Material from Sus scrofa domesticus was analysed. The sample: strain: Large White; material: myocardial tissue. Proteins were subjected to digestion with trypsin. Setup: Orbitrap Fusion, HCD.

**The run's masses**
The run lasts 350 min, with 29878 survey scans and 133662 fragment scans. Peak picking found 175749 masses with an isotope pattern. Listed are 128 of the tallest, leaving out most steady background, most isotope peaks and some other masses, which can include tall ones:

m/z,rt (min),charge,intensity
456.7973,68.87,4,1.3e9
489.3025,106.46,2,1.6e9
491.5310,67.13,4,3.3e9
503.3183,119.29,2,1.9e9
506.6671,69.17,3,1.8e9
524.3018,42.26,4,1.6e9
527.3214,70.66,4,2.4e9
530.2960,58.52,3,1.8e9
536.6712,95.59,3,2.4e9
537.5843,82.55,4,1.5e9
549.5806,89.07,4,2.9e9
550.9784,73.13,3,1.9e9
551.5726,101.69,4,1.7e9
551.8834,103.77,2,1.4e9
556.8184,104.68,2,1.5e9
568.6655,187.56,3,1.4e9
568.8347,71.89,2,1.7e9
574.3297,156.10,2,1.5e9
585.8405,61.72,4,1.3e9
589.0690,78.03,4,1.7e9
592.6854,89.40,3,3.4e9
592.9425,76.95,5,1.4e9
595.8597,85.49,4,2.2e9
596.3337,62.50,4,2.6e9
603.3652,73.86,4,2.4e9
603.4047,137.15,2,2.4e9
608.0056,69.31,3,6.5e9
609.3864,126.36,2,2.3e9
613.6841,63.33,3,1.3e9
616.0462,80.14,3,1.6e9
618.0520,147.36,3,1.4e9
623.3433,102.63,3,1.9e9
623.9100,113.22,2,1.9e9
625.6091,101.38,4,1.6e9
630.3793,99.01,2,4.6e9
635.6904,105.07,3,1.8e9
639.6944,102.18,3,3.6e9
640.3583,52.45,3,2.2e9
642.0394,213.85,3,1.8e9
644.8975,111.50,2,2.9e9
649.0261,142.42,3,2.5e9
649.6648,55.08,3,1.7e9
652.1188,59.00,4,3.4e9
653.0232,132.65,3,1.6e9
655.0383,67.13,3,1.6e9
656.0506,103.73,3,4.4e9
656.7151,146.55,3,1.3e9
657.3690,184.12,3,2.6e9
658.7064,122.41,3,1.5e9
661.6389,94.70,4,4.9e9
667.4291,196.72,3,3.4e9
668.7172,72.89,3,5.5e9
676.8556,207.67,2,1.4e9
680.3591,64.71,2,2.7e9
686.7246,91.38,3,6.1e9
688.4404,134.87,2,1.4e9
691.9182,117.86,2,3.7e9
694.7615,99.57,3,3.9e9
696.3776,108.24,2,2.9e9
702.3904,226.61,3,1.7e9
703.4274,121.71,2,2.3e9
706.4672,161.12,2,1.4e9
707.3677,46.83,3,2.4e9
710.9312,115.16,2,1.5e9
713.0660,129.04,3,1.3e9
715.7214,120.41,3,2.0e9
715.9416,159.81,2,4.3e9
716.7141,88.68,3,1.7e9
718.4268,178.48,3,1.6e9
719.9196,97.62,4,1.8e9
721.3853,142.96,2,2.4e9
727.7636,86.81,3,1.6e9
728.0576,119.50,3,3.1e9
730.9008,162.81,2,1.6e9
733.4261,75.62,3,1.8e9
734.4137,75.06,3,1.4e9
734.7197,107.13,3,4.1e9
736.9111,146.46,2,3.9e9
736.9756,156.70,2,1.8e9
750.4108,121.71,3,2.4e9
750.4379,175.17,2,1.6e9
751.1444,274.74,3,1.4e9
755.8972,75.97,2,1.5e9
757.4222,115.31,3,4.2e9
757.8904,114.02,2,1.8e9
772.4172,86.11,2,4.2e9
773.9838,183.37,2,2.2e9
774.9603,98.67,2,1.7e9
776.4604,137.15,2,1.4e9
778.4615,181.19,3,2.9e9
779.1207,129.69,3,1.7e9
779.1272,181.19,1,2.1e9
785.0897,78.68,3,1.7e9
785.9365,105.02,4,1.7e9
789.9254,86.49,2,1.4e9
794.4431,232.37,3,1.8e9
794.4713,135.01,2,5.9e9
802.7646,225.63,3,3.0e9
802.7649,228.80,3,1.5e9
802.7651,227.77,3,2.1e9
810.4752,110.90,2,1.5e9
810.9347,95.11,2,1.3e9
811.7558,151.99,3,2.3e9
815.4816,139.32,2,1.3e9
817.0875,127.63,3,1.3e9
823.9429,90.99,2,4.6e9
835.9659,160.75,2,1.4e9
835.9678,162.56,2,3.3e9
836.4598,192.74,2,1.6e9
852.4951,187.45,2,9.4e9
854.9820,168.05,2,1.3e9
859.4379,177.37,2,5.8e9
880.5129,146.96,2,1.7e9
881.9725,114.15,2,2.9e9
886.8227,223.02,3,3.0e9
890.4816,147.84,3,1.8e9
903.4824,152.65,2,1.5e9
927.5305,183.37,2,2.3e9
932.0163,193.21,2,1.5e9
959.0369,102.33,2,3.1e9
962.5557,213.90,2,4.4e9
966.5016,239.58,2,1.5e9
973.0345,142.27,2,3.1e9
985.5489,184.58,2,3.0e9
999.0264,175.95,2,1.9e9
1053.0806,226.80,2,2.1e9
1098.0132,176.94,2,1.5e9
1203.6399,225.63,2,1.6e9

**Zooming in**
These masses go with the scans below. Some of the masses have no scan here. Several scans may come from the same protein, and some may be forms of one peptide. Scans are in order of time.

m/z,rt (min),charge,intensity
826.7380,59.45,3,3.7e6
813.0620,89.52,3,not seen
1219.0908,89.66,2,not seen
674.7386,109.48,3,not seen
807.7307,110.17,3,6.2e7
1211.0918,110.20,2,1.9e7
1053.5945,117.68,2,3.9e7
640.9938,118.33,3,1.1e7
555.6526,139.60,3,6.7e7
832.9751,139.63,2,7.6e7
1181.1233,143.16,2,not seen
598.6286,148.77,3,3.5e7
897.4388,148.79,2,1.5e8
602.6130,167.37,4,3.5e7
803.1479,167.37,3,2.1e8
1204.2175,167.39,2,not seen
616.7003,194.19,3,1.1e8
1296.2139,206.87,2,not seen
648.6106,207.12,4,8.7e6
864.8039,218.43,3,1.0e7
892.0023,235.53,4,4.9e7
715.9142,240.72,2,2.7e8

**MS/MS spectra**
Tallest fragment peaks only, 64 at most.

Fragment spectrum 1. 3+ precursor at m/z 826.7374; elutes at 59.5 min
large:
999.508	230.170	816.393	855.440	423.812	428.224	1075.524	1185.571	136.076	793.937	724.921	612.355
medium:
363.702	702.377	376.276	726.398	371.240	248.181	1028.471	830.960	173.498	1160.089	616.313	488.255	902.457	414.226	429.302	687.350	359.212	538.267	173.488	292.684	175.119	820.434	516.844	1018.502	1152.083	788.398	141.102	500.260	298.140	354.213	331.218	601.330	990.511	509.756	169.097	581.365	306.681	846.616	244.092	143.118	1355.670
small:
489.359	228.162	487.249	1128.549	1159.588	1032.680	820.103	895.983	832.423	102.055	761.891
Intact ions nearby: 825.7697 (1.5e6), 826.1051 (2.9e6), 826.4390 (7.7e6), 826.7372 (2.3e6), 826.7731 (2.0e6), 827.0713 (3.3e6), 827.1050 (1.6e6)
Ranked matches:
1) [+229.1629]-VM[+57.0215]AENEYGIGEPAETTEPVR (doubtful)
2) [+229.1629]-VMAENE[+57.0215]YGIGEPAETTEPVR (doubtful)
3) [+229.1629]-VMAE[+57.0215]NEYGIGEPAETTEPVR (doubtful)
These differ only in where the modification sits.
Fragment matches (best match): {"E immonium": 102.055, "Y immonium": 136.076, "y1+": 175.119, "cleaved tag": 230.170, "EPA internal": 298.140, "y3-NH3+": 354.213, "y3+": 371.240, "y9++": 500.260, "y5+": 601.330, "y6+": 702.377, "y8+": 902.457, "y9+": 999.508, "y10+": 1128.549, "y11+": 1185.571, "y13+": 1355.670}

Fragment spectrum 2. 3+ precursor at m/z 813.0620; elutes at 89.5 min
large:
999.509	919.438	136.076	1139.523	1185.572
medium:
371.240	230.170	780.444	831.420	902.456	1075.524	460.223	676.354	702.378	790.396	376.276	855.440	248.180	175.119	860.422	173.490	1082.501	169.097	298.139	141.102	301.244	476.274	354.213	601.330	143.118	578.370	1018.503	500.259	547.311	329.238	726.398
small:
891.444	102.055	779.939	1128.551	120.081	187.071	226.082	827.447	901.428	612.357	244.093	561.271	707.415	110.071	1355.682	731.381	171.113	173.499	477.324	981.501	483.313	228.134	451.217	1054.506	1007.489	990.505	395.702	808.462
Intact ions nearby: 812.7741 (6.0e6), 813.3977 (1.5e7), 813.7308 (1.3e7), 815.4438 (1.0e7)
Ranked matches:
1) [+229.1629]-VM[+15.9949]AENEYGIGEPAETTEPVR (confident)
Fragment matches: {"E immonium": 102.055, "Y immonium": 136.076, "PA-CO internal": 141.102, "GI-CO internal": 143.118, "PA internal": 169.097, "GI internal": 171.113, "y1+": 175.119, "GE internal": 187.071, "EN-H2O internal": 226.082, "GIG internal": 228.134, "cleaved tag": 230.170, "EN internal": 244.093, "EPA internal": 298.139, "a1+": 301.244, "b1+": 329.238, "y3-NH3+": 354.213, "y3+": 371.240, "b2+": 476.274, "b3-CH4SO+": 483.313, "y9++": 500.259, "b3+": 547.311, "y5+": 601.330, "b4-CH4SO+": 612.357, "b4+": 676.354, "y6+": 702.378, "b5-CH4SO+": 726.398, "b5+": 790.396, "y7+": 831.420, "b6-CH4SO+": 855.440, "a6+": 891.444, "b6-H2O+": 901.428, "y8+": 902.456, "b6+": 919.438, "y9-H2O+": 981.501, "y9+": 999.509, "b7-CH4SO+": 1018.503, "a7+": 1054.506, "b8-CH4SO+": 1075.524, "b7+": 1082.501, "y10+": 1128.551, "b8+": 1139.523, "y11+": 1185.572, "y13+": 1355.682}

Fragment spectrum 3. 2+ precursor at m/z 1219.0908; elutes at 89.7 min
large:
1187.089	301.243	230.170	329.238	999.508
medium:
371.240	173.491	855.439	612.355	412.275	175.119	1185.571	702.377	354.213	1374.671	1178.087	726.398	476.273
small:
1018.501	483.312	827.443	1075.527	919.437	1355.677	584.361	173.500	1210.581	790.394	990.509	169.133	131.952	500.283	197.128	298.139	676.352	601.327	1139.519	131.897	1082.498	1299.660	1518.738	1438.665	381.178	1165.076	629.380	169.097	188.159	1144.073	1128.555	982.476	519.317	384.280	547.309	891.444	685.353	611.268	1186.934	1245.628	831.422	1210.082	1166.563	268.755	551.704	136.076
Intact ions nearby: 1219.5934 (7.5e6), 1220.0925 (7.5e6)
The same neutral mass as scan 2, in a different charge state and at about the same time. Recurring here: scan 2's y3+, y5+, y6+, y7+, y9+, y10+, y11+ and y13+.
Ranked matches:
1) [+229.1629]-VM[+15.9949]AENEYGIGEPAETTEPVR (confident)
Fragment matches: {"Y immonium": 136.076, "PA internal": 169.097, "PV-CO internal": 169.133, "y1+": 175.119, "PV internal": 197.128, "cleaved tag": 230.170, "EPA internal": 298.139, "a1+": 301.243, "b1+": 329.238, "y3-NH3+": 354.213, "y3+": 371.240, "b2-CH4SO+": 412.275, "b2+": 476.273, "b3-CH4SO+": 483.312, "y4+": 500.283, "a3+": 519.317, "b3+": 547.309, "y5+": 601.327, "b4-CH4SO+": 612.355, "b4+": 676.352, "y6-NH3+": 685.353, "y6+": 702.377, "b5-CH4SO+": 726.398, "b5+": 790.394, "y7+": 831.422, "b6-CH4SO+": 855.439, "a6+": 891.444, "b6+": 919.437, "y9-NH3+": 982.476, "y9+": 999.508, "b7-CH4SO+": 1018.501, "b8-CH4SO+": 1075.527, "b7+": 1082.498, "y10+": 1128.555, "b8+": 1139.519, "y11+": 1185.571, "prec-CH4SO++": 1187.089, "prec-H2O++": 1210.082, "prec-NH3++": 1210.581, "b10-CH4SO+": 1245.628, "y13+": 1355.677, "b11-CH4SO+": 1374.671, "b11+": 1438.665, "y14+": 1518.738}

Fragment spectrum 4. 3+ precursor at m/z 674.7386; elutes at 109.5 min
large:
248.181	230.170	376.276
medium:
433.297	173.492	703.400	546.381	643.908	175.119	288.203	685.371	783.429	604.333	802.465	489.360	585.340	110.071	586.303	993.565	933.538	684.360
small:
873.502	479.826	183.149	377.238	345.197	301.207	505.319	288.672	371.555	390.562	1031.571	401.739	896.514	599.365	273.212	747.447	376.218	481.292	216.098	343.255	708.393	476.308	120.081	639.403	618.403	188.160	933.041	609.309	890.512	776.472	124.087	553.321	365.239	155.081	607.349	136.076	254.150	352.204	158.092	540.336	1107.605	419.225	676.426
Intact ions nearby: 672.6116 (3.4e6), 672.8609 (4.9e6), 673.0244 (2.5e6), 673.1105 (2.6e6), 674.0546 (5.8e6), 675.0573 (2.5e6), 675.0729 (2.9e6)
Ranked matches:
1) [+229.1629]-FVMTIENPAGK[+229.1629]K[+229.1629] (fairly confident)
Fragment matches: {"F immonium": 120.081, "cleaved tag": 230.170, "y1+": 376.276, "b1+": 377.238, "b2+": 476.308, "y5++": 479.826, "b3+": 607.349, "b4+": 708.393}
Likely also present: [+229.1629]-AM[+15.9949]GVVVATGVNTEIGK[+229.1629] [z=3] - y2+ 433.297, y3+ 546.381, b4+ 604.333, b5+ 703.400, y5+ 776.472, b6+ 802.465, b7+ 873.502, y6+ 890.512, b9+ 1031.571

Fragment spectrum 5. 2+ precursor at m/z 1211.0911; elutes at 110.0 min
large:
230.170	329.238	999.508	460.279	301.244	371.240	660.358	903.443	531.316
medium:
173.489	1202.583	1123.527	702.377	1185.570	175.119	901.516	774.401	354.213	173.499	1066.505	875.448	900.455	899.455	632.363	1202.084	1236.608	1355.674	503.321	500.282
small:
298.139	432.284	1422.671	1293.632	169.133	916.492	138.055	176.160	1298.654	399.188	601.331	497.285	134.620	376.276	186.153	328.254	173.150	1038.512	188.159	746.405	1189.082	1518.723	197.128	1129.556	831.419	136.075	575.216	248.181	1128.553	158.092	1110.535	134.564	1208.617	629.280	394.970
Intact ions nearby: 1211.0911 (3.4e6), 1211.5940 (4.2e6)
Against scan 2, this peptide measures about 16.00 Da lighter. Shared peaks include that scan's y3+, y5+, y6+, y7+, y9+, y10+, y11+ and y13+. Moved by the same mass: scan 2's b2+ to 460.279, b3+ to 531.316, b4+ to 660.358, b5+ to 774.401, b6+ to 903.443.
Ranked matches:
1) [+229.1629]-VMAENEYGIGEPAETTEPVR (confident)
Fragment matches: {"Y immonium": 136.075, "y1-NH3+": 158.092, "PV-CO internal": 169.133, "y1+": 175.119, "PV internal": 197.128, "cleaved tag": 230.170, "EPA internal": 298.139, "a1+": 301.244, "b1+": 329.238, "y3-NH3+": 354.213, "y3+": 371.240, "PAET internal": 399.188, "a2+": 432.284, "b2+": 460.279, "y4+": 500.282, "a3+": 503.321, "b3+": 531.316, "y5+": 601.331, "PAETTE internal": 629.280, "a4+": 632.363, "b4+": 660.358, "y6+": 702.377, "a5+": 746.405, "b5+": 774.401, "y7+": 831.419, "a6+": 875.448, "b6+": 903.443, "y9+": 999.508, "a7+": 1038.512, "b7+": 1066.505, "y10-H2O+": 1110.535, "b8+": 1123.527, "y10+": 1128.553, "y10+ iso1": 1129.556, "y11+": 1185.570, "prec-H2O++": 1202.084, "prec-NH3++": 1202.583, "a9+": 1208.617, "b9+": 1236.608, "b10+": 1293.632, "y12+": 1298.654, "y13+": 1355.674, "b11+": 1422.671}

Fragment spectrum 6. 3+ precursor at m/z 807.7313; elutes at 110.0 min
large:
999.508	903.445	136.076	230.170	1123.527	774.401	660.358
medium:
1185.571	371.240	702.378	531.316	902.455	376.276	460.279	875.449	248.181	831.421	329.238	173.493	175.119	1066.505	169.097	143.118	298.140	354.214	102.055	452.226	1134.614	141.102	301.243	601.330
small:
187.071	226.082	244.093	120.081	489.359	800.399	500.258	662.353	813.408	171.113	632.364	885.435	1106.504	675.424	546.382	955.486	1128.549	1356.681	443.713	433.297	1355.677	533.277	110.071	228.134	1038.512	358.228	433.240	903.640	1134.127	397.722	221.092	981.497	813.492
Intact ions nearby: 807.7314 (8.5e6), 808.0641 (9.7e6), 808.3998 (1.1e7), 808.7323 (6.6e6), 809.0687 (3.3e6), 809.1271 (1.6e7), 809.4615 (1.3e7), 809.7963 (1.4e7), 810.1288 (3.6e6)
Same neutral mass as scan 5, in a different charge state and at about the same time. Recurring here: scan 5's y3+, y5+, y6+, y7+, y9+, y10+, y11+ and y13+.
Ranked matches:
1) [+229.1629]-VMAENEYGIGEPAETTEPVR (confident)
Fragment matches: {"E immonium": 102.055, "Y immonium": 136.076, "PA-CO internal": 141.102, "GI-CO internal": 143.118, "PA internal": 169.097, "GI internal": 171.113, "y1+": 175.119, "GE internal": 187.071, "YG internal": 221.092, "EN-H2O internal": 226.082, "GIG internal": 228.134, "cleaved tag": 230.170, "EN internal": 244.093, "EPA internal": 298.140, "a1+": 301.243, "b1+": 329.238, "y3-NH3+": 354.214, "y3+": 371.240, "b2+": 460.279, "y9++": 500.258, "b3+": 531.316, "y5+": 601.330, "a4+": 632.364, "b4+": 660.358, "y6+": 702.378, "b5+": 774.401, "y7-H2O+": 813.408, "y7+": 831.421, "a6+": 875.449, "b6-H2O+": 885.435, "y8+": 902.455, "b6+": 903.445, "y9-H2O+": 981.497, "y9+": 999.508, "a7+": 1038.512, "b7+": 1066.505, "b8-NH3+": 1106.504, "b8+": 1123.527, "y10+": 1128.549, "y11+": 1185.571, "y13+": 1355.677, "y13+ iso1": 1356.681}

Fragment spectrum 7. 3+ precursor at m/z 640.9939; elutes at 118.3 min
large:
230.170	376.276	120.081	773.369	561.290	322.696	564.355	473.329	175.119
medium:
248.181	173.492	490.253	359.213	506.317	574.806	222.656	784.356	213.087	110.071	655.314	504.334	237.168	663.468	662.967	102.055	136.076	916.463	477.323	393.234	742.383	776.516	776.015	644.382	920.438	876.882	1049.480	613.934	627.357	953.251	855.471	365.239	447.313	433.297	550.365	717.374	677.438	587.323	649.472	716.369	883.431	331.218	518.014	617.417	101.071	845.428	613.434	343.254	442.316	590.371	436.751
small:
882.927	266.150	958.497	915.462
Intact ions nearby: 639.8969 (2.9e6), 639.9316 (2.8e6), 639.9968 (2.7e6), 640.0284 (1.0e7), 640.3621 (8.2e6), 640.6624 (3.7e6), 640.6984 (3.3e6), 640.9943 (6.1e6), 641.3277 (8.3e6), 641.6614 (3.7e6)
Ranked matches:
1) [+229.1629]-EMAPDFELDAELRR (confident)
Fragment matches: {"E immonium": 102.055, "F immonium": 120.081, "y1+": 175.119, "y3++": 222.656, "cleaved tag": 230.170, "y5++": 322.696, "y2+": 331.218, "b1+": 359.213, "y7++": 436.751, "b2+": 490.253, "b3+": 561.290, "y9++": 574.806, "y5-NH3+": 627.357, "y5+": 644.382, "y12++": 716.369, "y6-NH3+": 742.383, "b5+": 773.369, "y7-NH3+": 855.471, "b6+": 920.438, "b7+": 1049.480}

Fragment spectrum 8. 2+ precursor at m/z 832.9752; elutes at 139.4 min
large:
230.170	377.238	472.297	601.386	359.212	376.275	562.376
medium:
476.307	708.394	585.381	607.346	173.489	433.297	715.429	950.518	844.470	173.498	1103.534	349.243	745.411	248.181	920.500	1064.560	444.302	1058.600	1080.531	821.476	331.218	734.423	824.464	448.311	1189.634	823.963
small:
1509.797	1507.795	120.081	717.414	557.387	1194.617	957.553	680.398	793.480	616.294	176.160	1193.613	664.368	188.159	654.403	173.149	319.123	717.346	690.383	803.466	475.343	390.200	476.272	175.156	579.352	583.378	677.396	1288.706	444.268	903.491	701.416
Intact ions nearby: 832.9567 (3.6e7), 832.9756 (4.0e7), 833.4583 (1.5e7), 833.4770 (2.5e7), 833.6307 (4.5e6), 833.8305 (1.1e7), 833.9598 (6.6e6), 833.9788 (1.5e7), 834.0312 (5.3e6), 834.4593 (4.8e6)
Against scan 4, the neutral mass is about 357.26 Da lighter. Recurring here: scan 4's b1+, b2+, b3+, b4+ and y1+.
Ranked matches:
1) [+229.1629]-FVMTIENPAGK[+229.1629] (confident)
Fragment matches: {"F immonium": 120.081, "cleaved tag": 230.170, "a1+": 349.243, "y1+": 376.275, "b1+": 377.238, "y2+": 433.297, "a2+": 448.311, "b2+": 476.307, "a3+": 579.352, "y4-H2O+": 583.378, "y4+": 601.386, "b3+": 607.346, "a4+": 680.398, "b4-H2O+": 690.383, "b4+": 708.394, "y5+": 715.429, "a5+": 793.480, "b5-H2O+": 803.466, "b5+": 821.476, "prec-H2O++": 823.963, "prec-NH3++": 824.464, "y6+": 844.470, "b6+": 950.518, "y7+": 957.553, "y8+": 1058.600, "b7+": 1064.560, "y9+": 1189.634, "y10+": 1288.706}
Likely also present: [+229.1629]-ELIC[+57.0215]WGDSVK[+229.1629] [z=2] - b2+ 472.297, y2+ 475.343, y3+ 562.376, b3+ 585.381, y5+ 734.423, b4+ 745.411, y6+ 920.500, y7+ 1080.531, b7+ 1103.534, y8+ 1193.613

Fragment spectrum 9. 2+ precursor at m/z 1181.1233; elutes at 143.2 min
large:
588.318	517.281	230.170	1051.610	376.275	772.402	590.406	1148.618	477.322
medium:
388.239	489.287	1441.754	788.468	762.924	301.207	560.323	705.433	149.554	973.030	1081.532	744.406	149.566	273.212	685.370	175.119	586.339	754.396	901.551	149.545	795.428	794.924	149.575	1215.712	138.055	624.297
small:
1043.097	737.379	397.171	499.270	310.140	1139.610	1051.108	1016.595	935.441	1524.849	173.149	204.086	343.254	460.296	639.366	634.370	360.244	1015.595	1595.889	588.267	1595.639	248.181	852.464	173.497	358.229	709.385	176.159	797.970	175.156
Ranked matches:
1) [+229.1629]-ASEAPSPPDSLNIM[+15.9949]DITK[+229.1629] selected as M+1 (confident)
Fragment matches: {"cleaved tag": 230.170, "a1+": 273.212, "b1+": 301.207, "PPD internal": 310.140, "a2+": 360.244, "y1+": 376.275, "b2+": 388.239, "SPPD internal": 397.171, "y2-NH3+": 460.296, "y2+": 477.322, "a3+": 489.287, "b3-H2O+": 499.270, "b3+": 517.281, "a4+": 560.323, "b4+": 588.318, "y3+": 590.406, "PPDSLN internal": 624.297, "b5+": 685.370, "y4+": 705.433, "a6+": 744.406, "b6-H2O+": 754.396, "y12-CH4SO++": 762.924, "b6+": 772.402, "y5-CH4SO+": 788.468, "y12++": 794.924, "y12++ iso1": 795.428, "y5+": 852.464, "y6-CH4SO+": 901.551, "y7-CH4SO+": 1015.595, "y7-CH4SO+ iso1": 1016.595, "b9+": 1081.532, "prec-CH4SO++": 1148.618, "y9-CH4SO+": 1215.712, "y12-CH4SO+": 1524.849}

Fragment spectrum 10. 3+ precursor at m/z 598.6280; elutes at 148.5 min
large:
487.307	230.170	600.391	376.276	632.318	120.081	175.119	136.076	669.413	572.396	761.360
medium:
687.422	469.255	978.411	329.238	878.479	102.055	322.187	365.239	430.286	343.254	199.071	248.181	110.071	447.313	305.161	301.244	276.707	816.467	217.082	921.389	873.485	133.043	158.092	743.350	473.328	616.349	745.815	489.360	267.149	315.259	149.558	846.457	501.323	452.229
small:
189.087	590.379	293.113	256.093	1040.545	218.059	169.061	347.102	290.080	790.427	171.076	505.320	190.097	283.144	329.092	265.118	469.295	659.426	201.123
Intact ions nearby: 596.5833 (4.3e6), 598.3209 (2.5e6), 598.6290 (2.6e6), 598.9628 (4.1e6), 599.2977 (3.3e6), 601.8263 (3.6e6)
Ranked matches:
1) [+229.1629]-VTGLSEGC[+57.0215]EYFFR (confident)
Fragment matches: {"E immonium": 102.055, "F immonium": 120.081, "C(cam) immonium": 133.043, "Y immonium": 136.076, "y1-NH3+": 158.092, "y1+": 175.119, "SE-CO internal": 189.087, "SE-H2O internal": 199.071, "LS internal": 201.123, "SE internal": 217.082, "GC[+57.0215] internal": 218.059, "cleaved tag": 230.170, "EY-CO internal": 265.118, "C[+57.0215]E internal": 290.080, "EY internal": 293.113, "a1+": 301.244, "y2-NH3+": 305.161, "y2+": 322.187, "EGC[+57.0215]-H2O internal": 329.092, "b1+": 329.238, "EGC[+57.0215] internal": 347.102, "b2+": 430.286, "y3-NH3+": 452.229, "y3+": 469.255, "b3-H2O+": 469.295, "b3+": 487.307, "a4+": 572.396, "b4+": 600.391, "y4+": 632.318, "a5+": 659.426, "b5-H2O+": 669.413, "b5+": 687.422, "y5-H2O+": 743.350, "y5+": 761.360, "b6+": 816.467, "b7+": 873.485, "y6+": 921.389, "y7+": 978.411}

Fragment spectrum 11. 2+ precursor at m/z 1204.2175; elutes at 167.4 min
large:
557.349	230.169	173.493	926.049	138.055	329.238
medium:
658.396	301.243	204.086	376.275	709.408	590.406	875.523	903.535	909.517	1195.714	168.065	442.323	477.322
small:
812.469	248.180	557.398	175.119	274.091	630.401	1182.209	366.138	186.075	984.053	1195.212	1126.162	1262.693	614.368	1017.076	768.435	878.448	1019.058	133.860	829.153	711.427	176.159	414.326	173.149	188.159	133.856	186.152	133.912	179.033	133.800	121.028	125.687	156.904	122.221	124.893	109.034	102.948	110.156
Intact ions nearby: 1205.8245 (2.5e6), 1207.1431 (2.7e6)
Ranked matches:
1) [+229.1629]-VLDTPGPVLNLRPTDITK[+229.1629] (confident)
Fragment matches: {"cleaved tag": 230.169, "a1+": 301.243, "b1+": 329.238, "y1+": 376.275, "a2+": 414.326, "b2+": 442.323, "y2+": 477.322, "b3+": 557.349, "y3+": 590.406, "a4+": 630.401, "b4+": 658.396, "b6+": 812.469, "y14++": 875.523, "y6+": 903.535, "b7+": 909.517, "y15++": 926.049, "prec-H2O++": 1195.212, "prec-NH3++": 1195.714}

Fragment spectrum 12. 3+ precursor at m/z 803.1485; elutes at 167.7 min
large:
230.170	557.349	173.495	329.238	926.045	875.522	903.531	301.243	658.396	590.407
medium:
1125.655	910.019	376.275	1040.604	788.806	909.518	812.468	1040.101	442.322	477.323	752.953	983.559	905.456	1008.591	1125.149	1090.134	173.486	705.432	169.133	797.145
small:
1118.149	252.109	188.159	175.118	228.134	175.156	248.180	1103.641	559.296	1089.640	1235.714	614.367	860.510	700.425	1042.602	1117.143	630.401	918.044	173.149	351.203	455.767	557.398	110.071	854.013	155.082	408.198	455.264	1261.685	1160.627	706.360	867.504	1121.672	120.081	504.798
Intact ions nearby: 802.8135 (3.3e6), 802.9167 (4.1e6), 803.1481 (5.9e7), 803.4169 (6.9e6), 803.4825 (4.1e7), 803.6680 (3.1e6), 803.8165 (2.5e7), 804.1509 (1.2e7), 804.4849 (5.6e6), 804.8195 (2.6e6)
Same neutral mass as scan 11, at another charge and at about the same time. The peaks in common include that scan's b6+, b7+, y1+, y2+, y3+, y6+, y14++ and y15++.
Ranked matches:
1) [+229.1629]-VLDTPGPVLNLRPTDITK[+229.1629] (confident)
Fragment matches: {"PG internal": 155.082, "LN internal": 228.134, "cleaved tag": 230.170, "a1+": 301.243, "b1+": 329.238, "PGPV internal": 351.203, "y1+": 376.275, "b2+": 442.322, "y2+": 477.323, "b3+": 557.349, "y3+": 590.407, "a4+": 630.401, "b4+": 658.396, "y10++": 700.425, "y4+": 705.432, "b12++": 752.953, "prec-H2O+++": 797.145, "b6+": 812.468, "y14++": 875.522, "y6+": 903.531, "b7+": 909.518, "y15++": 926.045, "y16++": 983.559, "b8+": 1008.591, "y17++": 1040.101, "y17++ iso1": 1040.604, "y7-NH3+": 1042.602, "b9+": 1121.672, "b10+": 1235.714}

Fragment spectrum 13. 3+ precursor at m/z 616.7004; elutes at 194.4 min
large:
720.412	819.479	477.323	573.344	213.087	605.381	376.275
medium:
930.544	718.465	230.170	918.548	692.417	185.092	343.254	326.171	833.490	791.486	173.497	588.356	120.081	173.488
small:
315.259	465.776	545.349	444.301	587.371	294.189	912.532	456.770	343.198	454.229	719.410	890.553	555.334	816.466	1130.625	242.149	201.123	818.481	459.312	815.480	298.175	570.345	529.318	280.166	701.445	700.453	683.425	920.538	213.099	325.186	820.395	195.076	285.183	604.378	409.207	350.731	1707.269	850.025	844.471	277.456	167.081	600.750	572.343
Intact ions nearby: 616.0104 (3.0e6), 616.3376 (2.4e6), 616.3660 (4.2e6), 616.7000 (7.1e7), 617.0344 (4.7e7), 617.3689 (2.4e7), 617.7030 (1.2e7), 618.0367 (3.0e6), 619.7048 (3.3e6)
Ranked matches:
1) [+229.1629]-ITEFVVPDLQTK[+229.1629] (confident)
Fragment matches: {"F immonium": 120.081, "PD-CO internal": 185.092, "PD internal": 213.087, "cleaved tag": 230.170, "LQ internal": 242.149, "y3-H2O++": 294.189, "a1+": 315.259, "LQT-H2O internal": 325.186, "PDL internal": 326.171, "LQT internal": 343.198, "b1+": 343.254, "y4-H2O++": 350.731, "y1+": 376.275, "b2+": 444.301, "PDLQ internal": 454.229, "y6-H2O++": 456.770, "y2-H2O+": 459.312, "y6++": 465.776, "y2+": 477.323, "a3+": 545.349, "b3-H2O+": 555.334, "b3+": 573.344, "y3-H2O+": 587.371, "y3-NH3+": 588.356, "y3+": 605.381, "a4+": 692.417, "y4-H2O+": 700.453, "y4-NH3+": 701.445, "y4+": 718.465, "b4+": 720.412, "a5+": 791.486, "y5-H2O+": 815.480, "y5-NH3+": 816.466, "b5+": 819.479, "y5+": 833.490, "a6+": 890.553, "y6-H2O+": 912.532, "b6+": 918.548, "y6+": 930.544, "b8+": 1130.625}

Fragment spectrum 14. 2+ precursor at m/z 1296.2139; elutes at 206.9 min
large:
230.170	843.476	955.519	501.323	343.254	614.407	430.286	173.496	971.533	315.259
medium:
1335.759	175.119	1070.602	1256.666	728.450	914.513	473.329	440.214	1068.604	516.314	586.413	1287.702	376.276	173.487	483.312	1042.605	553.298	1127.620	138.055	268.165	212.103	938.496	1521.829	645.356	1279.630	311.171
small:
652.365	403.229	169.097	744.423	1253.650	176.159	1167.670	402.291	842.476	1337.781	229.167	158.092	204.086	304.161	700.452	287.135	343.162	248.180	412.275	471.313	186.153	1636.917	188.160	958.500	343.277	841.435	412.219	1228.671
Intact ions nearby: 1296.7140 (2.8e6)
Ranked matches:
1) [+229.1629]-ISAINDAGVGEPAVIPNVEIVER (confident)
Fragment matches: {"y1-NH3+": 158.092, "PA internal": 169.097, "y1+": 175.119, "PN internal": 212.103, "cleaved tag": 230.170, "PAV internal": 268.165, "y2-NH3+": 287.135, "y2+": 304.161, "PNV internal": 311.171, "a1+": 315.259, "IND internal": 343.162, "b1+": 343.254, "a2+": 402.291, "y3+": 403.229, "b2-H2O+": 412.275, "b2+": 430.286, "PNVE internal": 440.214, "a3+": 473.329, "b3-H2O+": 483.312, "b3+": 501.323, "y4+": 516.314, "PNVEI internal": 553.298, "a4+": 586.413, "b4+": 614.407, "y5+": 645.356, "PNVEIV internal": 652.365, "a5+": 700.452, "b5+": 728.450, "y6+": 744.423, "y7-NH3+": 841.435, "b6+": 843.476, "b7+": 914.513, "y8-NH3+": 938.496, "y8+": 955.519, "b8+": 971.533, "a9+": 1042.605, "y9+": 1068.604, "b9+": 1070.602, "b10+": 1127.620, "y10+": 1167.670, "a11+": 1228.671, "b11+": 1256.666, "prec-NH3++": 1287.702, "y12+": 1335.759, "y14+": 1521.829, "b15+": 1636.917}

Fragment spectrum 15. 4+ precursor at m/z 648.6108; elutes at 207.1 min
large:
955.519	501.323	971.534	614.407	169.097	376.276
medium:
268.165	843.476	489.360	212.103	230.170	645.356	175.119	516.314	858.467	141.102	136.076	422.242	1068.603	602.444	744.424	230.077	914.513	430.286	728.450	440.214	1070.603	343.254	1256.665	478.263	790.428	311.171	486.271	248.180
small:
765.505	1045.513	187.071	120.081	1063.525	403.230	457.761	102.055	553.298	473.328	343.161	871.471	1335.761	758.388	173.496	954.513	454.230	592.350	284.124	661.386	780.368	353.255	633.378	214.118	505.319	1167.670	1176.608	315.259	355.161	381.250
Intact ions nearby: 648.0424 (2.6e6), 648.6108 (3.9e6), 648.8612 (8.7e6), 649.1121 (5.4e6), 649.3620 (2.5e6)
Same neutral mass as scan 14, at another charge and at about the same time. Recurring here: scan 14's y3+, y4+, y5+, y6+, y8+, y9+, y10+ and y12+.
Ranked matches:
1) [+229.1629]-ISAINDAGVGEPAVIPNVEIVER (confident)
Fragment matches: {"E immonium": 102.055, "PA-CO internal": 141.102, "PA internal": 169.097, "y1+": 175.119, "DA internal": 187.071, "PN internal": 212.103, "NV internal": 214.118, "ND internal": 230.077, "cleaved tag": 230.170, "PAV internal": 268.165, "GEP internal": 284.124, "PNV internal": 311.171, "a1+": 315.259, "IND internal": 343.161, "b1+": 343.254, "GEPA internal": 355.161, "PAVI internal": 381.250, "y3+": 403.230, "b2+": 430.286, "PNVE internal": 440.214, "a3+": 473.328, "y8++": 478.263, "b3+": 501.323, "y4+": 516.314, "PNVEI internal": 553.298, "b4+": 614.407, "y5+": 645.356, "b5+": 728.450, "y6+": 744.424, "b6+": 843.476, "y7+": 858.467, "b7+": 914.513, "b8-NH3+": 954.513, "y8+": 955.519, "b8+": 971.534, "y9+": 1068.603, "b9+": 1070.603, "y10+": 1167.670, "b11+": 1256.665, "y12+": 1335.761}
Likely also present: [+229.1629]-LGFNEEGSLYILK[+229.1629] [z=3] - y1+ 376.276, y2+ 489.360, y3+ 602.444, b4+ 661.386, y4+ 765.505, b5+ 790.428, b8+ 1063.525, b9+ 1176.608

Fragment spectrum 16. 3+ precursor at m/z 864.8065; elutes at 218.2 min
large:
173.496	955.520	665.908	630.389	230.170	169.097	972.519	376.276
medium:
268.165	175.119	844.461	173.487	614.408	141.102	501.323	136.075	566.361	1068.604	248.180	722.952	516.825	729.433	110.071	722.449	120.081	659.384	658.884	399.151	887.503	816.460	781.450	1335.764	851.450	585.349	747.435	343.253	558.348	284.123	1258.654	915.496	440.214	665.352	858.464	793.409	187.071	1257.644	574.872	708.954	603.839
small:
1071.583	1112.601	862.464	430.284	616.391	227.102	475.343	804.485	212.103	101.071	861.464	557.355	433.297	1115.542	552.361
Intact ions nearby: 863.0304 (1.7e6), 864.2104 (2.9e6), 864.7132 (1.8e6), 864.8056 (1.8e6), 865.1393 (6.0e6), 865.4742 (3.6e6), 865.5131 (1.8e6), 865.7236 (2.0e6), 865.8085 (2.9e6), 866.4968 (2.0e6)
Compared with scan 15, the neutral mass is about 0.98 Da heavier. The peaks in common include scan 15's b2+, b3+, b4+, y1+, y7+, y8+, y9+ and y12+. Moved by the same mass: that scan's b5+ to 729.433, b6+ to 844.461, b7+ to 915.496, b8+ to 972.519, b9+ to 1071.583.
Ranked matches:
1) [+229.1629]-ISAIN[+0.9840]DAGVGEPAVIPNVEIVER (confident)
Fragment matches: {"y1+": 175.119, "cleaved tag": 230.170, "PAV internal": 268.165, "GEP internal": 284.123, "b1+": 343.253, "b2+": 430.284, "PNVE internal": 440.214, "b3+": 501.323, "b4+": 614.408, "y12-H2O++": 659.384, "b5+": 729.433, "a6+": 816.460, "b6+": 844.461, "y7+": 858.464, "a7+": 887.503, "b7+": 915.496, "y8+": 955.520, "b8+": 972.519, "y9+": 1068.604, "b9+": 1071.583, "b11+": 1257.644, "b11+ iso1": 1258.654, "y12+": 1335.764}

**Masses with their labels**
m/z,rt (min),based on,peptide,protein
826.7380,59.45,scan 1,[+229.1629]-VM[+57.0215]AENEYGIGEPAETTEPVR (only a guess),"Titin (A0A8D1CN76), if the peptide is right"
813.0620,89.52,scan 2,[+229.1629]-VM[+15.9949]AENEYGIGEPAETTEPVR,Titin (A0A8D1CN76)
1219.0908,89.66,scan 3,[+229.1629]-VM[+15.9949]AENEYGIGEPAETTEPVR,Titin (A0A8D1CN76)
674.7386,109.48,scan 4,[+229.1629]-FVMTIENPAGK[+229.1629]K[+229.1629],Titin (A0A8D1CN76)
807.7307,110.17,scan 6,[+229.1629]-VMAENEYGIGEPAETTEPVR,Titin (A0A8D1CN76)
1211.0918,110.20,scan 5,[+229.1629]-VMAENEYGIGEPAETTEPVR,Titin (A0A8D1CN76)
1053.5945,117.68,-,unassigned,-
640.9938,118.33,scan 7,[+229.1629]-EMAPDFELDAELRR,Titin (A0A8D1CN76)
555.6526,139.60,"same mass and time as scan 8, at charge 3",[+229.1629]-FVMTIENPAGK[+229.1629],Titin (A0A8D1CN76)
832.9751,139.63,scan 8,[+229.1629]-FVMTIENPAGK[+229.1629],Titin (A0A8D1CN76)
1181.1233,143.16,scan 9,[+229.1629]-ASEAPSPPDSLNIM[+15.9949]DITK[+229.1629] selected as M+1,Titin (A0A8D1CN76)
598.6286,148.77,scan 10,[+229.1629]-VTGLSEGC[+57.0215]EYFFR,Titin (A0A8D1CN76)
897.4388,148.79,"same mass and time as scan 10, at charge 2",[+229.1629]-VTGLSEGC[+57.0215]EYFFR,Titin (A0A8D1CN76)
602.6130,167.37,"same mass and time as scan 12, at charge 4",[+229.1629]-VLDTPGPVLNLRPTDITK[+229.1629],Titin (A0A8D1CN76)
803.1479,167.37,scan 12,[+229.1629]-VLDTPGPVLNLRPTDITK[+229.1629],Titin (A0A8D1CN76)
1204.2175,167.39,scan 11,[+229.1629]-VLDTPGPVLNLRPTDITK[+229.1629],Titin (A0A8D1CN76)
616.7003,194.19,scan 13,[+229.1629]-ITEFVVPDLQTK[+229.1629],Titin (A0A8D1CN76)
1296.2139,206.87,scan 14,[+229.1629]-ISAINDAGVGEPAVIPNVEIVER,Titin (A0A8D1CN76)
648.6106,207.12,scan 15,[+229.1629]-ISAINDAGVGEPAVIPNVEIVER,Titin (A0A8D1CN76)
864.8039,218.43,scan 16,[+229.1629]-ISAIN[+0.9840]DAGVGEPAVIPNVEIVER,Titin (A0A8D1CN76)
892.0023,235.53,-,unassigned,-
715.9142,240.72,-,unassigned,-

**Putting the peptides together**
- Scans 2, 3, 4, 5, 6, 7, 8, 9, 10, 11, 12, 13, 14, 15 and 16: 9 peptides of Titin (A0A8D1CN76). These scans cover residues 14327-14338, 14345-14381, 14442-14453, 14461-14478 and 14525-14575 of its 27023 residues. Scan 1 may belong here too.